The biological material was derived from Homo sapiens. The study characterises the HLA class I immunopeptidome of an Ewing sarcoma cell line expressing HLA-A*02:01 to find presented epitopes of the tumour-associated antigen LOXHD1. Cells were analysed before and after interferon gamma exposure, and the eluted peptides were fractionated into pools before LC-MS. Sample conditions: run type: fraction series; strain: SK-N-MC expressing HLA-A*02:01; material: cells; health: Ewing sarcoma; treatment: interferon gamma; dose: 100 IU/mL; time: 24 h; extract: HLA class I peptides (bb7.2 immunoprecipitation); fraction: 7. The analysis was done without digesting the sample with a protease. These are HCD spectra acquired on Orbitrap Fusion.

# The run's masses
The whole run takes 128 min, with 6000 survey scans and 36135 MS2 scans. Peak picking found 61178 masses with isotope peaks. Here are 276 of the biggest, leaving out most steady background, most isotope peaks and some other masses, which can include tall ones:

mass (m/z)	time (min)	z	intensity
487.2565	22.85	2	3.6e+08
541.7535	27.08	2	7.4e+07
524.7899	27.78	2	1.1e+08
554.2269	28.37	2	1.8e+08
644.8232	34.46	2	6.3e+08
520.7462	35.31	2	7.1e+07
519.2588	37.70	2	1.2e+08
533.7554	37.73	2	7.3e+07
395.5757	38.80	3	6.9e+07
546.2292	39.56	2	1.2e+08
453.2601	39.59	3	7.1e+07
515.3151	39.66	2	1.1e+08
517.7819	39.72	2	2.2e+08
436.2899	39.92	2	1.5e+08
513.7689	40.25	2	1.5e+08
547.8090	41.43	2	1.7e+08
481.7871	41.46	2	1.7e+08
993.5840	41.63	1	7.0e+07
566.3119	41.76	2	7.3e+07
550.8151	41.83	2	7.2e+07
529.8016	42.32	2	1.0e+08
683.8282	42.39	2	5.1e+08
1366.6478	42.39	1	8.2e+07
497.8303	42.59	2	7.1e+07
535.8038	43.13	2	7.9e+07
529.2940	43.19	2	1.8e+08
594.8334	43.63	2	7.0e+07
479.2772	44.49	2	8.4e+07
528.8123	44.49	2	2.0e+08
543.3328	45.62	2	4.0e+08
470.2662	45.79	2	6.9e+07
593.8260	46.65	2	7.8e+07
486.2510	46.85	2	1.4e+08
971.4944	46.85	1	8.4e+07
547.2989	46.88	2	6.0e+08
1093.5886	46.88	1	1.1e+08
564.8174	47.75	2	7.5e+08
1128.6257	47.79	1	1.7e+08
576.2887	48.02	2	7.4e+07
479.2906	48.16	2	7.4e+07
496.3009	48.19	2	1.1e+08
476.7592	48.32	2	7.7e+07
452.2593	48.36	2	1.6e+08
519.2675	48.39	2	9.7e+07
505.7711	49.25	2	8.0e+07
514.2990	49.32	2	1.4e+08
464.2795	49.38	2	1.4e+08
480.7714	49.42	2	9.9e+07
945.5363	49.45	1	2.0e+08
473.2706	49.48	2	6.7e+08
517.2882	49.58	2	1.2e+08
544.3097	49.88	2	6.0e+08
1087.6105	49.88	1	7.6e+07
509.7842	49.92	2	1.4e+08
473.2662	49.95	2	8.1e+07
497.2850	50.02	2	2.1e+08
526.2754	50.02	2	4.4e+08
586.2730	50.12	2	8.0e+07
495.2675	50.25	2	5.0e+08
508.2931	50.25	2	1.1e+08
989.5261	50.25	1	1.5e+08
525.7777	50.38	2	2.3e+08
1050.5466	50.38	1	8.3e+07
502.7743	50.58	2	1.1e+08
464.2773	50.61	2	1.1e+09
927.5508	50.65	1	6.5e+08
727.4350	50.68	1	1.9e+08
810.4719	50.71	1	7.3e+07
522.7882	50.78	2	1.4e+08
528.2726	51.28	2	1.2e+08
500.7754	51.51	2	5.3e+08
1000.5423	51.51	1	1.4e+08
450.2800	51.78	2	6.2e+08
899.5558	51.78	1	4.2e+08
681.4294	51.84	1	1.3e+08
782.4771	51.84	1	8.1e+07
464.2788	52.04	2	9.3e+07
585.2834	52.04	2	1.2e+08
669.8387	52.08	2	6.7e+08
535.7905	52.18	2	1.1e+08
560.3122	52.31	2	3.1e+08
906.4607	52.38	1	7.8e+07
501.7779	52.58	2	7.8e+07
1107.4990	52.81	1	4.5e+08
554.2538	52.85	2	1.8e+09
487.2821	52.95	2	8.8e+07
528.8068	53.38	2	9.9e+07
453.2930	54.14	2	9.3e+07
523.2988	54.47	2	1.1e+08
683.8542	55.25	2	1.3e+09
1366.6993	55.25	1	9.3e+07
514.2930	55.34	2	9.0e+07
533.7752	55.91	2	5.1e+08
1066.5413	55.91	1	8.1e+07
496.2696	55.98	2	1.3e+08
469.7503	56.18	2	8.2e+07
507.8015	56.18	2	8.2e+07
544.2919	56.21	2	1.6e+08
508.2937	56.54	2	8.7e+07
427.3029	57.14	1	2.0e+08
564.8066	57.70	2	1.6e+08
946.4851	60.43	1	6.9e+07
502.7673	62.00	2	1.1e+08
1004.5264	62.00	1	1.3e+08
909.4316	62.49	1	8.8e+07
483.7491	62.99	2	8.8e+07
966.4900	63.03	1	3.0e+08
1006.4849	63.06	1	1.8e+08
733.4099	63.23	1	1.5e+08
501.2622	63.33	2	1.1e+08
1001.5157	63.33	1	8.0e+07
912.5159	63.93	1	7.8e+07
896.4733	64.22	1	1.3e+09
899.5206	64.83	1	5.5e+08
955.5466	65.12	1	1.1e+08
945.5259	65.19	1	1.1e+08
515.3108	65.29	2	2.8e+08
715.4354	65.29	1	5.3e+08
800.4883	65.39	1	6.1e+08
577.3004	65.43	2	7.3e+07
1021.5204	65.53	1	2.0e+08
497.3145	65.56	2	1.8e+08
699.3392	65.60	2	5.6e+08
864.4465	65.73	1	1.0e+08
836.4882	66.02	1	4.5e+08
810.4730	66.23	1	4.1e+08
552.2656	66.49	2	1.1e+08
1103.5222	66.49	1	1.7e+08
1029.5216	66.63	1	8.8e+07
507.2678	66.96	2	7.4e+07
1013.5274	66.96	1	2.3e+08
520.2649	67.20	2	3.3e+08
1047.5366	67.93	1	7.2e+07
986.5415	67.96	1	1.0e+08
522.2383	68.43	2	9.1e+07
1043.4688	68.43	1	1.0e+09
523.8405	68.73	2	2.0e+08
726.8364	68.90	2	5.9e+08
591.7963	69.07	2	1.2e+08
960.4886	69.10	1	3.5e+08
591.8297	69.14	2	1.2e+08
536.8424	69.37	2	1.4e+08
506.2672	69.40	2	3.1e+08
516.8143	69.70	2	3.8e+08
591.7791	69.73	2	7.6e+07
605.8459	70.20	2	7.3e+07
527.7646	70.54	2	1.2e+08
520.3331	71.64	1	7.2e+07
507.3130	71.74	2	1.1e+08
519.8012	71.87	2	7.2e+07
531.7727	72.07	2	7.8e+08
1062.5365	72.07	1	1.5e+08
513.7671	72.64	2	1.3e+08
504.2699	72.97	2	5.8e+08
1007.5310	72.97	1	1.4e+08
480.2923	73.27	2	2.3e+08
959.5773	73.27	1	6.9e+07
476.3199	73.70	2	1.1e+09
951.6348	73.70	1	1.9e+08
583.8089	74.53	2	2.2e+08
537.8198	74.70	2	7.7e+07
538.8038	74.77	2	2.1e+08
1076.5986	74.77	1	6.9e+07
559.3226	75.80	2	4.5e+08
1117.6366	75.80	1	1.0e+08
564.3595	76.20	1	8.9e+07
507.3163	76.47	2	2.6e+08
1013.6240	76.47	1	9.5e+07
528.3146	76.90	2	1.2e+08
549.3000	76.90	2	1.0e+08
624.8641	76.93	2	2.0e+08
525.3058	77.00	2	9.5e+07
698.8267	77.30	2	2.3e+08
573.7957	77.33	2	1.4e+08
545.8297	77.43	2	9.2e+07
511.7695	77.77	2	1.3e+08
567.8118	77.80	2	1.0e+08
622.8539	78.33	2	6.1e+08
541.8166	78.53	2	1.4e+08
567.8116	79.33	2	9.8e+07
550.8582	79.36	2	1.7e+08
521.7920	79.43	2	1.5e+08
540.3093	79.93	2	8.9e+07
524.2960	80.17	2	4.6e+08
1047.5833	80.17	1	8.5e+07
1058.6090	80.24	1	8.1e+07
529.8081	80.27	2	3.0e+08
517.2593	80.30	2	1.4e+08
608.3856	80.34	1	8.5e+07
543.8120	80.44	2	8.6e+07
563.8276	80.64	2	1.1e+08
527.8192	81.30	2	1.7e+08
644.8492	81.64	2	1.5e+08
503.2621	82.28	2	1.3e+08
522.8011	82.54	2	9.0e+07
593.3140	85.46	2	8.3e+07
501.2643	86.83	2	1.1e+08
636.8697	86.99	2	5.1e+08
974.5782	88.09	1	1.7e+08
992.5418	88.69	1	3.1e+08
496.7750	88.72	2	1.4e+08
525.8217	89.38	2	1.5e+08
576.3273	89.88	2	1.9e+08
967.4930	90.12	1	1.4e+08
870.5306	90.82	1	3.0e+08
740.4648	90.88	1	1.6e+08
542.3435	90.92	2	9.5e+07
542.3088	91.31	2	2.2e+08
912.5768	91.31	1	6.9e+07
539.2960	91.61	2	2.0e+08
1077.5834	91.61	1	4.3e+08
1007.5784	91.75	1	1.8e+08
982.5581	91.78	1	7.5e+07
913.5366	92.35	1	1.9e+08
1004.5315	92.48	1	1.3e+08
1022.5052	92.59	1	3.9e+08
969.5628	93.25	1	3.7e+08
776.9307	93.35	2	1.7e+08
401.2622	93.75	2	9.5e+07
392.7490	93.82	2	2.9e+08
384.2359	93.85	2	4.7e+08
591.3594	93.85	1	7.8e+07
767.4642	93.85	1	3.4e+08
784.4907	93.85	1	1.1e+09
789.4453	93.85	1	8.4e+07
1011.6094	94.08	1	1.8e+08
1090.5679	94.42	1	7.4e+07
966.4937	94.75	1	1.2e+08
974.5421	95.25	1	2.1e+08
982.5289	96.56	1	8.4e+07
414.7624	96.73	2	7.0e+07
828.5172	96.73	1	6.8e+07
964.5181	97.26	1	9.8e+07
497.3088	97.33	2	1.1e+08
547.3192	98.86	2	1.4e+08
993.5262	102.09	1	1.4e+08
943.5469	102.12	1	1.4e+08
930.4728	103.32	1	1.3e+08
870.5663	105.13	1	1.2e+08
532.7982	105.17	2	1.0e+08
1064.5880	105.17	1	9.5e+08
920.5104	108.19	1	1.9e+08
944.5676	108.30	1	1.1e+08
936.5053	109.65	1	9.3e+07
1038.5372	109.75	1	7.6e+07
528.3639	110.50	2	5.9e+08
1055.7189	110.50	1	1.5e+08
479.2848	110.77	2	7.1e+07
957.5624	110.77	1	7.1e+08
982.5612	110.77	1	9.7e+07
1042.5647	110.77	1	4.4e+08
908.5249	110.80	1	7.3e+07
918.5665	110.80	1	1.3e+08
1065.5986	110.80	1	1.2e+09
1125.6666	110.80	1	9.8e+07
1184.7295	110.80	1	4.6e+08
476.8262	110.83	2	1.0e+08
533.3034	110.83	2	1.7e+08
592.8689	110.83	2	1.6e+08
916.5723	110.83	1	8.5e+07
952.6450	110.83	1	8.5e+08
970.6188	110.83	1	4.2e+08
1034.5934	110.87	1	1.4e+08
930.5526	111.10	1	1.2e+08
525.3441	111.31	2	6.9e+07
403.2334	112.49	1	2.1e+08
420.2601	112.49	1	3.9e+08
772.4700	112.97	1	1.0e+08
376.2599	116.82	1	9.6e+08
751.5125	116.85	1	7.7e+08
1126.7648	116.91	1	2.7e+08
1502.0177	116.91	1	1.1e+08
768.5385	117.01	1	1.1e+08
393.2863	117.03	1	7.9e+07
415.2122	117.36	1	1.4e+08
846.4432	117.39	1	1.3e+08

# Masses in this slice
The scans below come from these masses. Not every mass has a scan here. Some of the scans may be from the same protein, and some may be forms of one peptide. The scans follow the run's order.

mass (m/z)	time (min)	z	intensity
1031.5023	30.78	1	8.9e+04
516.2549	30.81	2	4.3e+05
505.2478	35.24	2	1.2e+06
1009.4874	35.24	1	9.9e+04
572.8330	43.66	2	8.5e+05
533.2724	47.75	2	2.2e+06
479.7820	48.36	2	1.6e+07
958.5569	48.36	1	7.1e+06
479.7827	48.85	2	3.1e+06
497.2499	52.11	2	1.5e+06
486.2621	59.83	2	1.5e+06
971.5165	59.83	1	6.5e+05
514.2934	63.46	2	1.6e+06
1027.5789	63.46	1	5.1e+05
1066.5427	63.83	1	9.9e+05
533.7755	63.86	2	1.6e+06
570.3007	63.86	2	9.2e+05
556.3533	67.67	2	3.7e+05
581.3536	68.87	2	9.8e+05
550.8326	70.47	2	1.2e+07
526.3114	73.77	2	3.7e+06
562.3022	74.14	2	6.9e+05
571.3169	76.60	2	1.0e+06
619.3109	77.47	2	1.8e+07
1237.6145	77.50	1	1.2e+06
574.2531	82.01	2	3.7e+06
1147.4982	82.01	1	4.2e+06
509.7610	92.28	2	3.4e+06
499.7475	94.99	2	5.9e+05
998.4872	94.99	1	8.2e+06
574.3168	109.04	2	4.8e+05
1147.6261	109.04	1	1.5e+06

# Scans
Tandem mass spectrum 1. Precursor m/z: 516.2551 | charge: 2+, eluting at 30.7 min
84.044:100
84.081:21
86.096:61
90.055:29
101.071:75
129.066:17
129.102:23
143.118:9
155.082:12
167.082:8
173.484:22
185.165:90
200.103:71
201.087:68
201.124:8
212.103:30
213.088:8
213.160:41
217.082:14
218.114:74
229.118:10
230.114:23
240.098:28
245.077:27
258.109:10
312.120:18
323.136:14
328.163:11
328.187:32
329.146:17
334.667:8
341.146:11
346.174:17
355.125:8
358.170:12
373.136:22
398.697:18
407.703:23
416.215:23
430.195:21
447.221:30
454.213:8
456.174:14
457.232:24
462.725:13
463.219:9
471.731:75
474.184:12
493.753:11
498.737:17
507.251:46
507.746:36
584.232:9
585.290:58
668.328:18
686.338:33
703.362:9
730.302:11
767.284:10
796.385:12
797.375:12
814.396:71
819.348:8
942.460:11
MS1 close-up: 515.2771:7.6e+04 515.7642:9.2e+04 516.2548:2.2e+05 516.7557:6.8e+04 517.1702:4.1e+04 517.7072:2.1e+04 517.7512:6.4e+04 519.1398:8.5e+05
Proposed peptide: VLDEQTQQA [confident]
Fragment ions:
y1: 90.055
y2: 218.114
y3: 346.174
y4: 447.221
y7: 819.348
b2: 213.160
b3: 328.187
b4: 457.232
b5: 585.290
b6: 686.338
b7: 814.396
b8: 942.460
y2-H2O: 200.103
y2-NH3: 201.087
y3-H2O: 328.163
y3-NH3: 329.146
y4-NH3: 430.195
b6-H2O: 668.328
b7-H2O: 796.385
b7-NH3: 797.375
a2: 185.165
precursor-H2O++: 507.251
precursor-NH3++: 507.746
int. LD-CO: 201.124
int. QT-H2O: 212.103
int. DE-CO: 217.082
int. LD: 229.118
int. QT: 230.114
int. EQ-H2O: 240.098
int. DE: 245.077
int. EQ: 258.109
int. DEQ-H2O: 355.125
int. QTQ: 358.170
int. DEQ: 373.136
int. DEQT: 474.184
Imm-E-H2O: 84.044
Imm-L/I: 86.096
Imm-Q: 101.071

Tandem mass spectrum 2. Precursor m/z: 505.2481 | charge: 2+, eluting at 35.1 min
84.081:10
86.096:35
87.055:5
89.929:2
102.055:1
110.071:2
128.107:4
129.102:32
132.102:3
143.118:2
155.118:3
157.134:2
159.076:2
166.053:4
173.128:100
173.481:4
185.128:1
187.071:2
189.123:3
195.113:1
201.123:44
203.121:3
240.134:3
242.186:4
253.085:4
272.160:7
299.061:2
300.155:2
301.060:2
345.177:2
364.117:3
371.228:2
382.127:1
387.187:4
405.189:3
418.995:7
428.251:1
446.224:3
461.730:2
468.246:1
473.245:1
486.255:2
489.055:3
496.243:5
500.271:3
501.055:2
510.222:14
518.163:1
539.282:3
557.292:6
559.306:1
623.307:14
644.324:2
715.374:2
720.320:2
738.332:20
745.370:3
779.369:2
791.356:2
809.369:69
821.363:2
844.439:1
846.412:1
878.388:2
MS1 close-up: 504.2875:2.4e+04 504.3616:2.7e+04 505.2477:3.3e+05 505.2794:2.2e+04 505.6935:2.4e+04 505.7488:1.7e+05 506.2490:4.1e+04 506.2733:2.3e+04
Proposed peptide: SLADIKESM(ox) [confident]
Fragment ions:
y1: 166.053
y2: 253.085
y3: 382.127
y4: 510.222
y5: 623.307
y6: 738.332
y7: 809.369
y7++: 405.189
y8++: 461.730
b2: 201.123
b3: 272.160
b4: 387.187
b5: 500.271
b8: 844.439
y3-H2O: 364.117
y4-CH4SO: 446.224
y5-CH4SO: 559.306
y6-H2O: 720.320
y7-CH4SO: 745.370
y7-H2O: 791.356
a2: 173.128
precursor-CH4SO++: 473.245
precursor-H2O++: 496.243
int. LA-CO: 157.134
int. AD-CO: 159.076
int. LA: 185.128
int. AD: 187.071
int. IK: 242.186
int. LAD: 300.155
int. KES: 345.177
int. IKE: 371.228
int. ADIK: 428.251
int. DIKE: 486.255
Imm-K-NH3: 84.081
Imm-L/I: 86.096
Imm-E: 102.055

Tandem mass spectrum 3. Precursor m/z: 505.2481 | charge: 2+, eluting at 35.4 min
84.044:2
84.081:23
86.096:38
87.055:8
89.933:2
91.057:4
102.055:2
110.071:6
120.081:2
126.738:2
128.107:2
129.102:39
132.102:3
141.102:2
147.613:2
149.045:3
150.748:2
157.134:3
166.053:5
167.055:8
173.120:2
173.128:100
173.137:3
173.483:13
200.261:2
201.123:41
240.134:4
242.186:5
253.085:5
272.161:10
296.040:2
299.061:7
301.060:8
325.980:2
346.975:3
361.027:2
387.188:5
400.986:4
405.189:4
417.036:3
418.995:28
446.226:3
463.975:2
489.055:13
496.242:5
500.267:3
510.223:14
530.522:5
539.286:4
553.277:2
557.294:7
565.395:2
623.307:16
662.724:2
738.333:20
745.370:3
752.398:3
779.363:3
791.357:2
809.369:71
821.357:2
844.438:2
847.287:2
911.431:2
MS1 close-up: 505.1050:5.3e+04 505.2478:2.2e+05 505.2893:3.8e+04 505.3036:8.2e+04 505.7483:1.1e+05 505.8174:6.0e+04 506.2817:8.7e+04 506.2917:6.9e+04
Same precursor as scan 2 and at about the same time. Recurring here: that scan's b8, y1, y2, y4, y5, y6, y7 and y7++.
Proposed peptide: SLADIKESM(ox) [confident]
Fragment ions:
y1: 166.053
y2: 253.085
y4: 510.223
y5: 623.307
y6: 738.333
y7: 809.369
y7++: 405.189
b2: 201.123
b3: 272.161
b4: 387.188
b5: 500.267
b8: 844.438
y4-CH4SO: 446.226
y7-CH4SO: 745.370
y7-H2O: 791.357
a2: 173.128
precursor-H2O++: 496.242
int. IK: 242.186
Imm-E-H2O: 84.044
Imm-K-NH3: 84.081
Imm-L/I: 86.096
Imm-E: 102.055

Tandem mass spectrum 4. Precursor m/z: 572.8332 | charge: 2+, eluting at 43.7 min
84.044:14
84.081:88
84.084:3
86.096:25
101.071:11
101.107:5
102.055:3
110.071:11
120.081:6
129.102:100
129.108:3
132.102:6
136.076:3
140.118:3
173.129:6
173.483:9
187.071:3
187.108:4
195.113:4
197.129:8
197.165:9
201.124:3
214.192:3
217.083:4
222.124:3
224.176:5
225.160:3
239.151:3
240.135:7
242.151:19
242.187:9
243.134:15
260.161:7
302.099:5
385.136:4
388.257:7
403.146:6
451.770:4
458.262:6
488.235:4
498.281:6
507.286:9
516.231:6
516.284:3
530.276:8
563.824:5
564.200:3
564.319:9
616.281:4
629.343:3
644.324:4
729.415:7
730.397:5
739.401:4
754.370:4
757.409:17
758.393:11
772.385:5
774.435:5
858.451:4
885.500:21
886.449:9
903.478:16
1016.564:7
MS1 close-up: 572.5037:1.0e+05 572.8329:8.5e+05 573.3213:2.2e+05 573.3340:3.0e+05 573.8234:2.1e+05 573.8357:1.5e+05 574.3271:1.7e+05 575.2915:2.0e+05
Proposed peptide: KLTDEGLKQL [fairly confident] or KLEEEKKQL [doubtful]
More than one sequence is compatible with the scan.
Fragment ions for the first candidate:
y1: 132.102
y2: 260.161
y3: 388.257
y8: 903.478
y9: 1016.564
b2: 242.187
b4: 458.262
b6: 644.324
b7: 757.409
b8: 885.500
b9++: 507.286
y2-H2O: 242.151
y2-NH3: 243.134
y8-NH3: 886.449
b2-H2O: 224.176
b2-NH3: 225.160
b7-H2O: 739.401
b9-H2O++: 498.281
a1: 101.107
a2: 214.192
a7: 729.415
precursor-H2O++: 563.824
precursor-NH3++: 564.319
int. DEG: 302.099
int. TDEG: 403.146
Imm-E-H2O: 84.044
Imm-K-NH3: 84.081
Imm-L/I: 86.096
Imm-Q: 101.071
Imm-E: 102.055

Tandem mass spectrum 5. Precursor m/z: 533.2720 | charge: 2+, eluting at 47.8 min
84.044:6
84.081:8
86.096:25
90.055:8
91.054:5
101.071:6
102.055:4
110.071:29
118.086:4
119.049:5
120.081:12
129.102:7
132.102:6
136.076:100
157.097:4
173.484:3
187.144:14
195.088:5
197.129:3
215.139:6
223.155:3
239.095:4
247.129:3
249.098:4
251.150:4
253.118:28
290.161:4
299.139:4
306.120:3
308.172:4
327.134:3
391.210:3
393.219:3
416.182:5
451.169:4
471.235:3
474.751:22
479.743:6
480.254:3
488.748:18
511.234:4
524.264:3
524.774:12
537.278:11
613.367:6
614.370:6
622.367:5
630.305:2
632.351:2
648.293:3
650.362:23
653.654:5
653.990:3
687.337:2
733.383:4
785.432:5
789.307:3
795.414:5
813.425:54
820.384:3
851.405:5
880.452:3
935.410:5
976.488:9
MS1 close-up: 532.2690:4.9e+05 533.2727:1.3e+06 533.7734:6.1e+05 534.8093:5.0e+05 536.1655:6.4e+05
Proposed peptide: TLQHGLYYA [confident]
Fragment ions:
y1: 90.055
y2: 253.118
y3: 416.182
y7: 851.405
b2: 215.139
b4: 480.254
b5: 537.278
b6: 650.362
b7: 813.425
b8: 976.488
b8++: 488.748
b2-H2O: 197.129
b6-H2O: 632.351
b7-H2O: 795.414
b8-H2O++: 479.743
a2: 187.144
a6: 622.367
a7: 785.432
precursor-H2O++: 524.264
int. HG: 195.088
int. YY-CO: 299.139
int. HGL: 308.172
int. YY: 327.134
int. HGLY: 471.235
Imm-Q-NH3: 84.044
Imm-L/I: 86.096
Imm-Q: 101.071
Imm-H: 110.071
Imm-Y: 136.076

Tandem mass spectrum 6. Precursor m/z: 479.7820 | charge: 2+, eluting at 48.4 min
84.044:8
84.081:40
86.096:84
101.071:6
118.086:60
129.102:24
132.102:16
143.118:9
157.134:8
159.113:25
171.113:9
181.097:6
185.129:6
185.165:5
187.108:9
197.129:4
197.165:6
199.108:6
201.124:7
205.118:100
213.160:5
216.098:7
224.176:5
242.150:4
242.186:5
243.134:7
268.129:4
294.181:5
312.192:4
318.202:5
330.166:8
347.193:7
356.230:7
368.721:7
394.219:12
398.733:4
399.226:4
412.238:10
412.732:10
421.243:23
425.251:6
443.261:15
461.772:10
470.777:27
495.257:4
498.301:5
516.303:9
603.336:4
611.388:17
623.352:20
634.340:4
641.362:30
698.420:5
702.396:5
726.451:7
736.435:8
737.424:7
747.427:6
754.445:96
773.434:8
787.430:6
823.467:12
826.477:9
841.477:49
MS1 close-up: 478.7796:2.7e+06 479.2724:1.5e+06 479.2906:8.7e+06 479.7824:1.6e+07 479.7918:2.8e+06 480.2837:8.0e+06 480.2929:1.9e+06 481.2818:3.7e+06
Proposed peptide: KLNSPTLSV [confident]
Fragment ions:
y1: 118.086
y2: 205.118
y3: 318.202
y5: 516.303
y6: 603.336
b2: 242.186
b3: 356.230
b4: 443.261
b6: 641.362
b7: 754.445
b8: 841.477
b8++: 421.243
y2-H2O: 187.108
b2-H2O: 224.176
b4-H2O: 425.251
b6-H2O: 623.352
b7-H2O: 736.435
b7-NH3: 737.424
b7-H2O++: 368.721
b8-H2O: 823.467
b8-H2O++: 412.238
b8-NH3++: 412.732
a7: 726.451
precursor-H2O++: 470.777
int. PT-CO: 171.113
int. PT-H2O: 181.097
int. PT: 199.108
int. LS: 201.124
int. PTL-H2O: 294.181
int. PTL: 312.192
int. SPTL: 399.226
Imm-K-NH3: 84.081
Imm-L/I: 86.096
Probable second peptide in the scan: KLAQGISQL, charge 2, m/z 479.29; its peaks: y1 132.102, y3 347.193, b5 498.301, b6 611.388, b7 698.420, b8 826.477

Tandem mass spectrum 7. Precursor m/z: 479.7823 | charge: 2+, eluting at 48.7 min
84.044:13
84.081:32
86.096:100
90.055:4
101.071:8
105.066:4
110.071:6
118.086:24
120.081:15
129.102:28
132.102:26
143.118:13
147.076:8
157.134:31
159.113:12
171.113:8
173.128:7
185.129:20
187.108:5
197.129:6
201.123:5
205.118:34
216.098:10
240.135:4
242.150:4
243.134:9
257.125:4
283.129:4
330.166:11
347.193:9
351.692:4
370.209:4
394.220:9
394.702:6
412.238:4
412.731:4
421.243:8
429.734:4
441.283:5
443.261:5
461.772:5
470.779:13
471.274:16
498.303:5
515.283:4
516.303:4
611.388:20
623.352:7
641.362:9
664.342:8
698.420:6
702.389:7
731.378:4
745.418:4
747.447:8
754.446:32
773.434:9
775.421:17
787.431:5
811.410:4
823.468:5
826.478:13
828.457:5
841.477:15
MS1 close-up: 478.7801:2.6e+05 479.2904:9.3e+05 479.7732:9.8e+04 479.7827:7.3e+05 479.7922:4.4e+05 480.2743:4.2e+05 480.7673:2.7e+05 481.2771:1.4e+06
Proposed peptide: KKEGPTLSV [tentative] or KLNSPTLSV [doubtful]
More than one sequence is compatible with the scan.
Fragment ions for the first candidate:
y1: 118.086
y2: 205.118
y5: 516.303
b4: 443.261
b6: 641.362
b7: 754.446
b8: 841.477
b8++: 421.243
y2-H2O: 187.108
b6-H2O: 623.352
b8-H2O: 823.468
b8-H2O++: 412.238
b8-NH3++: 412.731
precursor-H2O++: 470.779
precursor-NH3++: 471.274
Imm-E-H2O: 84.044
Imm-K-NH3: 84.081
Imm-L/I: 86.096
Probable second peptide in the scan: KLAQGISQL, charge 2, m/z 479.29; its peaks: y1 132.102, y3 347.193, b4 441.283, b5 498.303, b6 611.388, b7 698.420, b8 826.478

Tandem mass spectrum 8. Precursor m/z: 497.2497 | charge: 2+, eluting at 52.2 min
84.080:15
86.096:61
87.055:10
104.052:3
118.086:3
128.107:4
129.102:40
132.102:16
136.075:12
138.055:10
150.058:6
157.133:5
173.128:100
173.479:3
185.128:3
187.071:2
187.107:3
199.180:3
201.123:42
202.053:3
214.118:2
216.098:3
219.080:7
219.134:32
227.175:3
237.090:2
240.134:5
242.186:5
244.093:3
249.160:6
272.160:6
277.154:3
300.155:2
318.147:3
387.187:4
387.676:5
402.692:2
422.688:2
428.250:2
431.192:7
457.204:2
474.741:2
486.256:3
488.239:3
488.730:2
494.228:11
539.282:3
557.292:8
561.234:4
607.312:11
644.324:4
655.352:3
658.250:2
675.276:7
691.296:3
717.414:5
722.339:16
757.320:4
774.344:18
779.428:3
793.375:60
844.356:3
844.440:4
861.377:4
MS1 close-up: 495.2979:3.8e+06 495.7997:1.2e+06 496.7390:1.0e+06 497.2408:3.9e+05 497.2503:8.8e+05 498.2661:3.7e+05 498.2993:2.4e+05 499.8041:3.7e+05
Relative to scan 2, the neutral mass is about 16.00 Da lighter. The peaks in common include scan 2's b2, b3, b4 and b8. Shifted by that mass: scan 2's y1 to 150.058, y2 to 237.090, y4 to 494.228, y5 to 607.312, y6 to 722.339.
Proposed peptide: SLADIKESM [confident]
Fragment ions:
y1: 150.058
y2: 237.090
y4: 494.228
y5: 607.312
y6: 722.339
y7: 793.375
b2: 201.123
b3: 272.160
b4: 387.187
b8: 844.440
y2-H2O: 219.080
a2: 173.128
precursor-H2O++: 488.239
int. LA-CO: 157.133
int. LA: 185.128
int. AD: 187.071
int. IK: 242.186
int. LAD: 300.155
int. ADIK: 428.250
int. DIKE: 486.256
Imm-K-NH3: 84.080
Imm-L/I: 86.096
Imm-M: 104.052

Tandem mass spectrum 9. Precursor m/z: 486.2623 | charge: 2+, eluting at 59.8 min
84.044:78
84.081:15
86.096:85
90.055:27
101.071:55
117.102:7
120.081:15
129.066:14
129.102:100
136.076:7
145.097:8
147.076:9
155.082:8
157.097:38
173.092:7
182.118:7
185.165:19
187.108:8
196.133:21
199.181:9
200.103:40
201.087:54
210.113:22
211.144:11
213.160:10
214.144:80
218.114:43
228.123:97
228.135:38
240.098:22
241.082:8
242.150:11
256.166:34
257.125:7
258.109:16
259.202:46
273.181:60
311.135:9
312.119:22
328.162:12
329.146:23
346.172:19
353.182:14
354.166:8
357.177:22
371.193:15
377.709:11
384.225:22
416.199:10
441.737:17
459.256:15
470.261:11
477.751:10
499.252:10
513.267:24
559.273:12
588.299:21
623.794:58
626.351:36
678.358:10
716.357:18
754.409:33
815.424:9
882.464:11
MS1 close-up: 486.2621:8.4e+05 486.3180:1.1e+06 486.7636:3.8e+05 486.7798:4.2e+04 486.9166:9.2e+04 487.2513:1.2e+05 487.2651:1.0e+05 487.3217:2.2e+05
Proposed peptide: GVVQELQQA [confident]
Fragment ions:
y1: 90.055
y2: 218.114
y3: 346.172
y4: 459.256
y5: 588.299
y6: 716.357
y7: 815.424
b2: 157.097
b3: 256.166
b4: 384.225
b5: 513.267
b6: 626.351
b7: 754.409
b8: 882.464
y2-H2O: 200.103
y2-NH3: 201.087
y3-H2O: 328.162
y3-NH3: 329.146
a2: 129.102
precursor-NH3++: 477.751
int. QEL-H2O: 353.182
int. VQE: 357.177
int. QEL: 371.193
int. VQEL: 470.261
int. QELQ: 499.252
Imm-E-H2O: 84.044
Imm-L/I: 86.096
Imm-Q: 101.071

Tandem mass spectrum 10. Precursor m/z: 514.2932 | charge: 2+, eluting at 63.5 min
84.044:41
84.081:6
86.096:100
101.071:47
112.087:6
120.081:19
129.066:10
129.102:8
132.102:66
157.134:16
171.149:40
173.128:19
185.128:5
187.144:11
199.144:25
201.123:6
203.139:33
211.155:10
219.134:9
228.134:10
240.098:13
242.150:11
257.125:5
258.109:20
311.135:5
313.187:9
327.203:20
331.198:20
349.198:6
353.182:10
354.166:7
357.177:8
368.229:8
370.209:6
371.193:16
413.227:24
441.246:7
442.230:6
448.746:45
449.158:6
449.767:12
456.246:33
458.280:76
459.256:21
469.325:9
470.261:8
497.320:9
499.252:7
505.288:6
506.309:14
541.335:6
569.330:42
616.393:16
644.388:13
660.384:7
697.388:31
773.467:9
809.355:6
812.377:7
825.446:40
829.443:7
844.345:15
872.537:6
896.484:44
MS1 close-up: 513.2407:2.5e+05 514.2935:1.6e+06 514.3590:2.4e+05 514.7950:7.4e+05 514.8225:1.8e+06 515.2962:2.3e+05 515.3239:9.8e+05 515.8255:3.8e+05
Proposed peptide: VVQELQQAI [confident]
Fragment ions:
y1: 132.102
y2: 203.139
y3: 331.198
y4: 459.256
y7: 829.443
b2: 199.144
b3: 327.203
b4: 456.246
b5: 569.330
b6: 697.388
b7: 825.446
b8: 896.484
y2-H2O: 185.128
y3-H2O: 313.187
y4-H2O: 441.246
y4-NH3: 442.230
a2: 171.149
a5: 541.335
precursor-H2O++: 505.288
int. VQ: 228.134
int. QE-H2O: 240.098
int. LQ: 242.150
int. QQ: 257.125
int. QE: 258.109
int. QEL-H2O: 353.182
int. VQE: 357.177
int. LQQ: 370.209
int. QEL: 371.193
int. VQEL: 470.261
int. QELQ: 499.252
Imm-E-H2O: 84.044
Imm-L/I: 86.096
Imm-Q: 101.071

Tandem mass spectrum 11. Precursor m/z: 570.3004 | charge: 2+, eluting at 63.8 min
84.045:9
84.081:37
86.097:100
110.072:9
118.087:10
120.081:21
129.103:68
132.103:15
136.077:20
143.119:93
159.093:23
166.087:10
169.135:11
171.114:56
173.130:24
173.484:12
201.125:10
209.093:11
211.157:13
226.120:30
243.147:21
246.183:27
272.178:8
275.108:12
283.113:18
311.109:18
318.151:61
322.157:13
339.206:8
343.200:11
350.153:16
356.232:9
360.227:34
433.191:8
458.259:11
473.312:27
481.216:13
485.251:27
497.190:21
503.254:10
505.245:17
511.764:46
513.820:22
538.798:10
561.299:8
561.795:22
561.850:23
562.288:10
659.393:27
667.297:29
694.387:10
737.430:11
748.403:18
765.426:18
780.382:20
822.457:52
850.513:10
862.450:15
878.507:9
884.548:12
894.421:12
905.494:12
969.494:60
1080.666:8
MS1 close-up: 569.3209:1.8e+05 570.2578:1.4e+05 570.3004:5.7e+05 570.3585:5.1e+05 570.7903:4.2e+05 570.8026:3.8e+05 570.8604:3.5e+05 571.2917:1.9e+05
Proposed peptide: AVM(ox)YWINKV [confident]
Fragment ions:
y1: 118.087
y2: 246.183
y3: 360.227
y4: 473.312
y5: 659.393
y6: 822.457
y7: 969.494
y7++: 485.251
b2: 171.114
b3: 318.151
b4: 481.216
b5: 667.297
b6: 780.382
b7: 894.421
b8++: 511.764
y3-NH3: 343.200
y7-CH4SO: 905.494
b8-NH3++: 503.254
a2: 143.119
precursor-H2O++: 561.299
precursor-NH3++: 561.795
int. NK: 243.147
int. M(ox)Y-CO: 283.113
int. M(ox)Y: 311.109
int. YW-CO: 322.157
int. YW: 350.153
int. INK: 356.232
int. M(ox)YW: 497.190
Imm-K-NH3: 84.081
Imm-L/I: 86.097
Imm-Y: 136.077
Imm-W: 159.093

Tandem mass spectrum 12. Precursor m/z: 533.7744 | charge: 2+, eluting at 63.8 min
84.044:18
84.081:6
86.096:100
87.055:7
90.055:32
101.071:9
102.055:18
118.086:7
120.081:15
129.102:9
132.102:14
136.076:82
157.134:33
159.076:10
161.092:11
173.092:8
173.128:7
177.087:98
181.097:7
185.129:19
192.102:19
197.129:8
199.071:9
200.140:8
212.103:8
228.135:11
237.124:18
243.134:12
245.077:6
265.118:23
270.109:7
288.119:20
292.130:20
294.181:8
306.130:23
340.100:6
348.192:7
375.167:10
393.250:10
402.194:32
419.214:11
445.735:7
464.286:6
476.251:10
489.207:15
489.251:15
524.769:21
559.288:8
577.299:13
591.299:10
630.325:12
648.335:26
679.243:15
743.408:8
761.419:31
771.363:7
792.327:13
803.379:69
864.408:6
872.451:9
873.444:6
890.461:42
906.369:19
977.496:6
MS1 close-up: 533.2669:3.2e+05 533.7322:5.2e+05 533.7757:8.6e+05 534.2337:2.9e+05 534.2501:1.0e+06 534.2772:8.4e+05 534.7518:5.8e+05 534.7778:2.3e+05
Proposed peptide: ALYQTAIESA [confident]
Fragment ions:
y1: 90.055
y2: 177.087
y3: 306.130
y4: 419.214
y6: 591.299
b2: 185.129
b3: 348.192
b4: 476.251
b5: 577.299
b6: 648.335
b7: 761.419
b8: 890.461
b9: 977.496
y2-H2O: 159.076
y3-H2O: 288.119
y8-H2O: 864.408
b5-H2O: 559.288
b6-H2O: 630.325
b7-H2O: 743.408
b8-H2O: 872.451
b8-NH3: 873.444
a2: 157.134
precursor-H2O++: 524.769
int. TA: 173.092
int. IE: 243.134
int. YQ: 292.130
Imm-E-H2O: 84.044
Imm-L/I: 86.096
Imm-Q: 101.071
Imm-E: 102.055
Imm-Y: 136.076

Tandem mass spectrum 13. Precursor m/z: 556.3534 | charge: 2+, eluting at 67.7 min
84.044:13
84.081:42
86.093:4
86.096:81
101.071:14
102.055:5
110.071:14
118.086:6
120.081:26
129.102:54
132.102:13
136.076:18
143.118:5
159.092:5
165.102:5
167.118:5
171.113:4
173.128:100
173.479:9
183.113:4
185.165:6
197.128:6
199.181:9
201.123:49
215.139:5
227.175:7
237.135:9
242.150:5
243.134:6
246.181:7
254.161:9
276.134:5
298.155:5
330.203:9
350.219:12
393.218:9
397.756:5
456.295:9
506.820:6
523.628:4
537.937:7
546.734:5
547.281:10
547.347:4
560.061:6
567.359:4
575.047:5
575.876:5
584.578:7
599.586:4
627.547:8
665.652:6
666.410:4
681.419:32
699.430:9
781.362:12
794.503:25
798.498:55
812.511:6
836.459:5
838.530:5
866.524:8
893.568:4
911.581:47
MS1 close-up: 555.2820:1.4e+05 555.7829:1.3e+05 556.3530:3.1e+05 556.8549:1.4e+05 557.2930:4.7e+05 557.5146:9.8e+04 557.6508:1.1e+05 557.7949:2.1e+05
Proposed peptide: TVLPRIWKV [confident]
Fragment ions:
y1: 118.086
y2: 246.181
y6: 798.498
y7: 911.581
y7++: 456.295
b2: 201.123
b5: 567.359
b7: 866.524
b2-H2O: 183.113
a2: 173.128
a7: 838.530
precursor-H2O++: 547.347
int. PR: 254.161
int. PRIWK: 681.419
Imm-K-NH3: 84.081
Imm-L/I: 86.096
Imm-W: 159.092

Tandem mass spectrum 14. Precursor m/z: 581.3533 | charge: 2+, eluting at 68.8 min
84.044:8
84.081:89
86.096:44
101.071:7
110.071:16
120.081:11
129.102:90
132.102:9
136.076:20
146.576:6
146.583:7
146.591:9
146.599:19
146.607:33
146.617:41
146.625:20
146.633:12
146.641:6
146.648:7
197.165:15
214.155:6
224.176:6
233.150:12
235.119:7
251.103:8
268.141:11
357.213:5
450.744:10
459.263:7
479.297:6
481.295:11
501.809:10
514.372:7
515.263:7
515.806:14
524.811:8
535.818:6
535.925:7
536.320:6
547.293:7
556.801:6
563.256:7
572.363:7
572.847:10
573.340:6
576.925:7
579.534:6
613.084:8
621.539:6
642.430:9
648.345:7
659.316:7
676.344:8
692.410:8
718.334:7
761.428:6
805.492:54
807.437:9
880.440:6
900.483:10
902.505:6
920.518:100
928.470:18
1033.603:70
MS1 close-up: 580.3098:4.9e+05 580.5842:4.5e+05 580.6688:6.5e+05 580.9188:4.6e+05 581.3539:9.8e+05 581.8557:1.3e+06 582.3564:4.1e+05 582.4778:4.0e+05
Proposed peptide: KLDYQRLLL [confident]
Fragment ions:
y1: 132.102
y4: 514.372
y5: 642.430
y6: 805.492
y7: 920.518
y8: 1033.603
b3: 357.213
b7++: 459.263
b8++: 515.806
y7-H2O: 902.505
b2-H2O: 224.176
int. DYQR: 563.256
Imm-Q-NH3: 84.044
Imm-K-NH3: 84.081
Imm-L/I: 86.096
Imm-Q: 101.071
Imm-Y: 136.076

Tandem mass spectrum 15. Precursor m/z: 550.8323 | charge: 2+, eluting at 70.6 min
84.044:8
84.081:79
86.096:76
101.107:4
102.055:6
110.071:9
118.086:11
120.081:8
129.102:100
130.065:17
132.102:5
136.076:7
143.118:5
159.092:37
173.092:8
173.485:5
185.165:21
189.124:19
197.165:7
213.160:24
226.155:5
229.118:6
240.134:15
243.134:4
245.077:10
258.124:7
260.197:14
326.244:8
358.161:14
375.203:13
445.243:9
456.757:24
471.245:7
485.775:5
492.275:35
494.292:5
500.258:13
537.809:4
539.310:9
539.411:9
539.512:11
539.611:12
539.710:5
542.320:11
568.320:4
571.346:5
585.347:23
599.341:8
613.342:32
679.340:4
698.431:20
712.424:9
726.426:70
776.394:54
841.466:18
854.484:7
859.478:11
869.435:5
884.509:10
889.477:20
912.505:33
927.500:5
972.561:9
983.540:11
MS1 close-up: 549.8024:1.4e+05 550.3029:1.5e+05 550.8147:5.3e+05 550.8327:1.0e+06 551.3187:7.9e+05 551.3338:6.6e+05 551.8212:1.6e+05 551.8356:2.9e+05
Proposed peptide: KLDELLEKL [confident]
Fragment ions:
y1: 132.102
y2: 260.197
y7: 859.478
y8: 972.561
b5: 599.341
b6: 712.424
b7: 841.466
a1: 101.107
a5: 571.346
precursor-NH3++: 542.320
int. LDE: 358.161
int. LDEL: 471.245
Imm-E-H2O: 84.044
Imm-K-NH3: 84.081
Imm-L/I: 86.096
Imm-E: 102.055

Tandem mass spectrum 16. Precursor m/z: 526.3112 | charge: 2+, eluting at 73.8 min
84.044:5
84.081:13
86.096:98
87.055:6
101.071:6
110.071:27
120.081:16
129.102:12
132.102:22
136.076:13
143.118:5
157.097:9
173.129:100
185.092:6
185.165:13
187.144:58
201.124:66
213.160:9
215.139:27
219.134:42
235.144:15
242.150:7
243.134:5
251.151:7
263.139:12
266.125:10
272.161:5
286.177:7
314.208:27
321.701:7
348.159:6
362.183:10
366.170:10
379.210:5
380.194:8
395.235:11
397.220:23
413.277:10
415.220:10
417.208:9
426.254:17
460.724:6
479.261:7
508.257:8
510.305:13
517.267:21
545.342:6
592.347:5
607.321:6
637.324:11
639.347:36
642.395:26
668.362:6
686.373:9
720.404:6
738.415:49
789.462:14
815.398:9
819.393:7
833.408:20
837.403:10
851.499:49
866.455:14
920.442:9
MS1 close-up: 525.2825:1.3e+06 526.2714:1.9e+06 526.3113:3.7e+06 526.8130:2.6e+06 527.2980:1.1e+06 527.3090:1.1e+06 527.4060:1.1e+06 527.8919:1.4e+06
Proposed peptide: VTLEVLHQI [fairly confident]
Fragment ions:
y1: 132.102
y3: 397.220
y4: 510.305
y6: 738.415
y7: 851.499
y7++: 426.254
b2: 201.124
b3: 314.208
y2-H2O: 242.150
y2-NH3: 243.134
y3-H2O: 379.210
y3-NH3: 380.194
y5-NH3: 592.347
y6-H2O: 720.404
a2: 173.129
int. VL-CO: 185.165
int. VL: 213.160
int. LH: 251.151
int. HQ: 266.125
int. EVLH: 479.261
Imm-E-H2O: 84.044
Imm-L/I: 86.096
Imm-Q: 101.071
Imm-H: 110.071
Probable second peptide in the scan: TLAETGLM(ox)SL, charge 2, m/z 526.27; its peaks: b2 215.139, y2 219.134, b3 286.177, y3 366.170, b4 415.220, y6 637.324, b7 686.373, b8 833.408, y8 837.403, b9 920.442

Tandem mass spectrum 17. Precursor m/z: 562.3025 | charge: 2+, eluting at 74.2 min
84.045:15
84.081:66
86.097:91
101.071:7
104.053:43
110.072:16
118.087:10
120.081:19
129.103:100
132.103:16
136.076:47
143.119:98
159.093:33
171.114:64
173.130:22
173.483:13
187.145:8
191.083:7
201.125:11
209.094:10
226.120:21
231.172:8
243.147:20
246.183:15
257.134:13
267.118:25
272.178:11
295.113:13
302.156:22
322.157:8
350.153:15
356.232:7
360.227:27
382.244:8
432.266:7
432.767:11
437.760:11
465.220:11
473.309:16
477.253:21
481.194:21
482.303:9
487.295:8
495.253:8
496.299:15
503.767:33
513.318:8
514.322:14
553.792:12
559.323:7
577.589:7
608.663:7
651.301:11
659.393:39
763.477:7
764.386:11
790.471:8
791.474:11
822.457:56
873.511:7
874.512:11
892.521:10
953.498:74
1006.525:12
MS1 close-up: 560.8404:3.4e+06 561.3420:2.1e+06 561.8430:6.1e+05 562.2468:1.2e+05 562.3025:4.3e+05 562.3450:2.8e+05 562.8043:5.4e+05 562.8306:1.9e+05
Against scan 11, the neutral mass is about 16.00 Da lighter. Recurring here: that scan's b2, y1, y2, y3, y4, y5 and y6. Moved by the same mass, divided by the ion's charge: scan 11's b3 to 302.156, b4 to 465.220, b5 to 651.301, b6 to 764.386, b8++ to 503.767.
Proposed peptide: AVMYWINKV [confident]
Fragment ions:
y1: 118.087
y2: 246.183
y3: 360.227
y4: 473.309
y5: 659.393
y6: 822.457
y7: 953.498
y7++: 477.253
b2: 171.114
b3: 302.156
b4: 465.220
b5: 651.301
b6: 764.386
b8: 1006.525
b8++: 503.767
b8-NH3++: 495.253
a2: 143.119
precursor-NH3++: 553.792
int. NK: 243.147
int. MY-CO: 267.118
int. MY: 295.113
int. YW-CO: 322.157
int. YW: 350.153
int. INK: 356.232
int. MYW: 481.194
Imm-K-NH3: 84.081
Imm-L/I: 86.097
Imm-M: 104.053
Imm-Y: 136.076
Imm-W: 159.093

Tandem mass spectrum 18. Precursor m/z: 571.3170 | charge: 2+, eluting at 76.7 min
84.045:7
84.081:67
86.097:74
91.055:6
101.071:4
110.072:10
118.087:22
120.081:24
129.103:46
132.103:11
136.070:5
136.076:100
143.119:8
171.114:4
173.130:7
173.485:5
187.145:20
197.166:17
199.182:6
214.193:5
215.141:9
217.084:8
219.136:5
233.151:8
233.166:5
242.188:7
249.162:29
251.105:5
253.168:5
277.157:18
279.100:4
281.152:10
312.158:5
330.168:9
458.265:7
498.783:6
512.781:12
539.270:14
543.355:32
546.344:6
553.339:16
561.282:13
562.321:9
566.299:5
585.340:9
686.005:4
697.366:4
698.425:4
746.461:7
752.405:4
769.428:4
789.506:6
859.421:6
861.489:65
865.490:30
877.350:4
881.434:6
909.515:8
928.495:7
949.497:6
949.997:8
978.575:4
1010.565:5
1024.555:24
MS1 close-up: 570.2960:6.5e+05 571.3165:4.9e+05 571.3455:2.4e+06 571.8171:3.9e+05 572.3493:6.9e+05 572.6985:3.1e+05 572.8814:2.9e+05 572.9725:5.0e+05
Proposed peptide: YLLRSLDYV [confident]
Fragment ions:
y1: 118.087
y2: 281.152
y6: 752.405
y7: 865.490
y8: 978.575
b2: 277.157
b4: 546.344
b6: 746.461
b7: 861.489
b8: 1024.555
b8++: 512.781
a2: 249.162
precursor-H2O++: 562.321
int. DY-CO: 251.105
int. DY: 279.100
Imm-L/I: 86.097
Imm-Y: 136.076

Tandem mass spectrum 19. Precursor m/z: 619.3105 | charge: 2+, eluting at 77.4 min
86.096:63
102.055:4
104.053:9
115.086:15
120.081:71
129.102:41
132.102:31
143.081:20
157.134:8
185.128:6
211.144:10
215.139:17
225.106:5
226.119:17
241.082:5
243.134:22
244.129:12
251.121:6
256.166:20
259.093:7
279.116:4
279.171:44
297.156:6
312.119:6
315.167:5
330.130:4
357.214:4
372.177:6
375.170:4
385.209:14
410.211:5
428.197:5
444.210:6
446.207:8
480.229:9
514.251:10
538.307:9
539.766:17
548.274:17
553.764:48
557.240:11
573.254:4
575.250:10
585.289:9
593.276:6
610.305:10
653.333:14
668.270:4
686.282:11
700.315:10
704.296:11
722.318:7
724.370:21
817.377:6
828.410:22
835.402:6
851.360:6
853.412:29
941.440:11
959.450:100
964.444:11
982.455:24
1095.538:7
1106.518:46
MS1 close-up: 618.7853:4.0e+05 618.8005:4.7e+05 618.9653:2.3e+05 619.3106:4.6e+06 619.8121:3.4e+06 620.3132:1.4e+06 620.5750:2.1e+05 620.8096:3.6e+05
Proposed peptide: AALEEADKMFL [confident]
Fragment ions:
y1: 132.102
y2: 279.171
y3: 410.211
y4: 538.307
y5: 653.333
y6: 724.370
y7: 853.412
y8: 982.455
y9: 1095.538
y9++: 548.274
b2: 143.081
b3: 256.166
b4: 385.209
b5: 514.251
b6: 585.289
b7: 700.315
b8: 828.410
b9: 959.450
b9++: 480.229
b10: 1106.518
b10++: 553.764
y7-H2O: 835.402
y8-H2O: 964.444
b9-H2O: 941.440
a2: 115.086
a4: 357.214
precursor-H2O++: 610.305
int. AL-CO: 157.134
int. AL: 185.128
int. LE-CO: 215.139
int. EE-H2O: 241.082
int. LE: 243.134
int. DK: 244.129
int. MF-CO: 251.121
int. EE: 259.093
int. MF: 279.116
int. EEA-H2O: 312.119
int. ADK: 315.167
int. EEA: 330.130
int. LEE: 372.177
int. DKM: 375.170
int. EADK: 444.210
int. ADKM: 446.207
Imm-L/I: 86.096
Imm-E: 102.055
Imm-M: 104.053
Imm-F: 120.081

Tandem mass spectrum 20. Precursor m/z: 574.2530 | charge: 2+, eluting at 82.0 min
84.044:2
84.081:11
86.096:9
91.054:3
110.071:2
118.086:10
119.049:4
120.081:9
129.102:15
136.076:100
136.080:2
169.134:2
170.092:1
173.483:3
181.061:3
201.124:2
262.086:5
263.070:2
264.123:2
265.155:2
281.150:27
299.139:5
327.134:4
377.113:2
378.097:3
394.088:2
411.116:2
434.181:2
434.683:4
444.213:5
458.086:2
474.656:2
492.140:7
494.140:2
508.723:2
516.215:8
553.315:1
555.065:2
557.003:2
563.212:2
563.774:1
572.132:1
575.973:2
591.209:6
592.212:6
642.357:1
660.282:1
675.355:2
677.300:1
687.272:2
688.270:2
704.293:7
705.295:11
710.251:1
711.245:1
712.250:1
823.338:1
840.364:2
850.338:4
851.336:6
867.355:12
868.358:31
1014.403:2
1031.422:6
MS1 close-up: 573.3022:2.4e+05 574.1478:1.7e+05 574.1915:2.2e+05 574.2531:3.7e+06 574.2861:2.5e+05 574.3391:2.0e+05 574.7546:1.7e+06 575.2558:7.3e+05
Proposed peptide: NM(ox)DDVIYYV [confident]
Fragment ions:
y1: 118.086
y2: 281.150
y3: 444.213
b2: 262.086
b3: 377.113
b4: 492.140
b5: 591.209
b6: 704.293
b7: 867.355
b6-NH3: 687.272
a5: 563.212
int. M(ox)D: 263.070
int. YY-CO: 299.139
int. YY: 327.134
int. M(ox)DD: 378.097
Imm-L/I: 86.096
Imm-Y: 136.076

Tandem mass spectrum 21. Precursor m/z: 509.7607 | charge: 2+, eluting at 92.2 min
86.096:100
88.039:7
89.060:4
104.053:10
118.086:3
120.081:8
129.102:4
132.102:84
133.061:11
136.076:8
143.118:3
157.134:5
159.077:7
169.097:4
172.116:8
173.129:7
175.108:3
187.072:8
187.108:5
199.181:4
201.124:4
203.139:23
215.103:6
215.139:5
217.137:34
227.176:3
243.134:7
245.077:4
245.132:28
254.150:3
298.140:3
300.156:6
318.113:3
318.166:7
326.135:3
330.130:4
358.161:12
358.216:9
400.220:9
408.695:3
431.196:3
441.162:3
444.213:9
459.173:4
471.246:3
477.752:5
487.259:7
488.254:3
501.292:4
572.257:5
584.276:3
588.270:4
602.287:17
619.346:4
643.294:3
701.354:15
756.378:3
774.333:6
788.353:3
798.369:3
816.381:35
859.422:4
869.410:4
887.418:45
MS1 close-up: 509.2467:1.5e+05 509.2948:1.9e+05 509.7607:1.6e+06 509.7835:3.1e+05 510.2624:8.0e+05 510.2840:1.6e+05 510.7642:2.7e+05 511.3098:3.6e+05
Proposed peptide: MLIEDVDAL [confident]
Fragment ions:
y1: 132.102
y2: 203.139
y3: 318.166
b2: 245.132
b3: 358.216
b4: 487.259
b5: 602.287
b6: 701.354
b7: 816.381
b8: 887.418
y3-H2O: 300.156
y6-H2O: 643.294
y7-H2O: 756.378
b5-H2O: 584.276
b7-H2O: 798.369
b8-H2O: 869.410
a2: 217.137
a8: 859.422
int. DA-CO: 159.077
int. DA: 187.072
int. DV-CO: 187.108
int. LI-CO: 199.181
int. DV: 215.103
int. IE-CO: 215.139
int. LI: 227.176
int. IE: 243.134
int. ED: 245.077
int. DVD: 330.130
int. IED: 358.161
int. EDVD: 459.173
int. LIED: 471.246
Imm-L/I: 86.096
Imm-D: 88.039
Imm-M: 104.053

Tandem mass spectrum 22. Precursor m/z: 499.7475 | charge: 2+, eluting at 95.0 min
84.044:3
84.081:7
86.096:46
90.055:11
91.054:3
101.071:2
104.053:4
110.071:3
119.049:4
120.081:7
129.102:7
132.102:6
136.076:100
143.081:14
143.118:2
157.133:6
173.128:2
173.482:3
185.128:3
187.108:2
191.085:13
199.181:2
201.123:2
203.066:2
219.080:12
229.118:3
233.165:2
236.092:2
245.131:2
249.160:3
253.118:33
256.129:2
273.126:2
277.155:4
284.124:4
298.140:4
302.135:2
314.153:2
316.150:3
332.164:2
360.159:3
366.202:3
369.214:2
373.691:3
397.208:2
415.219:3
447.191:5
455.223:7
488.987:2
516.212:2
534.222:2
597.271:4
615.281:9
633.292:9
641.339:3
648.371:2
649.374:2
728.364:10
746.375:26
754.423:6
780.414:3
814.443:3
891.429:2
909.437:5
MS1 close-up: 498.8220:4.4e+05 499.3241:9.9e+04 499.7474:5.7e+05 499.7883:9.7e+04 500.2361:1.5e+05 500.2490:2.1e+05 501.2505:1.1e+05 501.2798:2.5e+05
Proposed peptide: SMLDSVLYA [confident]
Fragment ions:
y1: 90.055
y2: 253.118
y3: 366.202
y7: 780.414
b2: 219.080
b3: 332.164
b4: 447.191
b5: 534.222
b6: 633.292
b7: 746.375
b8: 909.437
b3-H2O: 314.153
b5-H2O: 516.212
b6-H2O: 615.281
b7-H2O: 728.364
b8-H2O: 891.429
a2: 191.085
int. SV: 187.108
int. LD-CO: 201.123
int. DS: 203.066
int. LD: 229.118
int. ML: 245.131
int. LY-CO: 249.160
int. LY: 277.155
int. DSV-H2O: 284.124
int. LDS-H2O: 298.140
int. DSV: 302.135
int. LDS: 316.150
int. MLD: 360.159
int. LDSV: 415.219
Imm-L/I: 86.096
Imm-M: 104.053
Imm-Y: 136.076

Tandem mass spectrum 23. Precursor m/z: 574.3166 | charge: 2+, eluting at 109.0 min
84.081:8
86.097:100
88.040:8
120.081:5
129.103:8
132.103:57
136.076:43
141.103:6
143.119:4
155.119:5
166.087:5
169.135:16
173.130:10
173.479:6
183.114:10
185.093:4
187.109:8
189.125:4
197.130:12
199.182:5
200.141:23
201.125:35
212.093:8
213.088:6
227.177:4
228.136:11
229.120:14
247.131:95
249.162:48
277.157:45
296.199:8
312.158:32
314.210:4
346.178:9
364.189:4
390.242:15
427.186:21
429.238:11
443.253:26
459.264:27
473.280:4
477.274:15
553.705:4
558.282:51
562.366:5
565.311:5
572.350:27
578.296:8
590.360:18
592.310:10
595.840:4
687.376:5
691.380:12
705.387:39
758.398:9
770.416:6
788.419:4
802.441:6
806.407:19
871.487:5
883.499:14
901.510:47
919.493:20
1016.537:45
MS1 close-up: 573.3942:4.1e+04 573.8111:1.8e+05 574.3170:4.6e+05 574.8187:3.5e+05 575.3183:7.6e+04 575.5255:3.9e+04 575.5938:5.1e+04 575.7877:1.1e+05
Proposed peptide: YLISIDPVDL [confident]
Fragment ions:
y1: 132.103
y2: 247.131
y4: 443.253
y5: 558.282
y7: 758.398
y8: 871.487
b2: 277.157
b3: 390.242
b4: 477.274
b5: 590.360
b6: 705.387
b7: 802.441
b8: 901.510
b9: 1016.537
y2-H2O: 229.120
b4-H2O: 459.264
b5-H2O: 572.350
b6-H2O: 687.376
b8-H2O: 883.499
a2: 249.162
a5: 562.366
precursor-H2O++: 565.311
int. PV-CO: 169.135
int. IS-CO: 173.130
int. IS-H2O: 183.114
int. DP-CO: 185.093
int. PV: 197.130
int. LI-CO: 199.182
int. IS: 201.125
int. DP: 213.088
int. LI: 227.177
int. LIS-H2O: 296.199
int. DPV: 312.158
int. LIS: 314.210
int. DPVD: 427.186
int. ISID: 429.238
Imm-L/I: 86.097
Imm-D: 88.040
Imm-Y: 136.076

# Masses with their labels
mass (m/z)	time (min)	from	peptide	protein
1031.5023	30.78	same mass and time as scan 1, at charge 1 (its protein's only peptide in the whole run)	VLDEQTQQA	PHIP (or a close relative) (rests on one peptide)
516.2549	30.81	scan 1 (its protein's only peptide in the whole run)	VLDEQTQQA	PHIP (or a close relative) (rests on one peptide)
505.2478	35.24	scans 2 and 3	SLADIKESM(ox)	CAMSAP2
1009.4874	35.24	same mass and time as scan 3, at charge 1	SLADIKESM(ox)	CAMSAP2
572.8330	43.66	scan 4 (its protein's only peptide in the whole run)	KLTDEGLKQL	FBXL17 (rests on one peptide)
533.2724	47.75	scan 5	TLQHGLYYA	SPEN
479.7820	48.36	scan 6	KLNSPTLSV	COG3
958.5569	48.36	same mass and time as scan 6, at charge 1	KLNSPTLSV	COG3
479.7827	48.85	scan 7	KKEGPTLSV (only a guess)	-
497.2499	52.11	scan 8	SLADIKESM	CAMSAP2
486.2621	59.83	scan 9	GVVQELQQA	EEF1D
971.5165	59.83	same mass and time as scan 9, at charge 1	GVVQELQQA	EEF1D
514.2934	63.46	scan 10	VVQELQQAI	EEF1D
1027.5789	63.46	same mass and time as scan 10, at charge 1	VVQELQQAI	EEF1D
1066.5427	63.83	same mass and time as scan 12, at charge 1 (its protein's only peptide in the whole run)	ALYQTAIESA	CC2D1A (rests on one peptide)
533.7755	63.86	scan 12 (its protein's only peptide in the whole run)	ALYQTAIESA	CC2D1A (rests on one peptide)
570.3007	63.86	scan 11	AVM(ox)YWINKV	CAMSAP2
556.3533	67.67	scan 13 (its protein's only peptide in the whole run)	TVLPRIWKV	TTLL7 (rests on one peptide)
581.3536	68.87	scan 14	KLDYQRLLL	TULP3
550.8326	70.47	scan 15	KLDELLEKL	COG3
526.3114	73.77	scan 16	VTLEVLHQI	PTBP3
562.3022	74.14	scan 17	AVMYWINKV	CAMSAP2
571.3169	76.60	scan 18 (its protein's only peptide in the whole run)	YLLRSLDYV	LANCL2 (rests on one peptide)
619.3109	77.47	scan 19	AALEEADKMFL	EID1
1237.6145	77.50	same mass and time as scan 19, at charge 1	AALEEADKMFL	EID1
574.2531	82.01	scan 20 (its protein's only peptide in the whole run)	NM(ox)DDVIYYV	RNF145 (rests on one peptide)
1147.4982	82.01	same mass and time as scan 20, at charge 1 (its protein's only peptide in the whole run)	NM(ox)DDVIYYV	RNF145 (rests on one peptide)
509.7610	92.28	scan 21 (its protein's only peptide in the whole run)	MLIEDVDAL	RBM27 (rests on one peptide)
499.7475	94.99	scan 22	SMLDSVLYA	PRMT3
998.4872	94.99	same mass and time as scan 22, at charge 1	SMLDSVLYA	PRMT3
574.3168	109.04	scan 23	YLISIDPVDL	TULP3
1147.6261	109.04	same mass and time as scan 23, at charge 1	YLISIDPVDL	TULP3

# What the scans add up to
- Scans 2, 3, 8, 11 and 17: 2 peptides of Calmodulin-regulated spectrin-associated protein 2 (CAMSAP2, Q08AD1). These scans cover residues 180-188 and 844-852 of its 1489 residues.
- Scans 6 and 15: 2 peptides of Conserved oligomeric Golgi complex subunit 3 (COG3, Q96JB2). These scans cover residues 209-217 and 394-402 of its 828 residues.
- Scans 9 and 10: 2 peptides of Elongation factor 1-delta (EEF1D, P29692). These scans cover residues 96-105 of its 281 residues.
- Scans 14 and 23: 2 peptides of Tubby-related protein 3 (TULP3, O75386). These scans cover residues 27-35 and 249-258 of its 442 residues.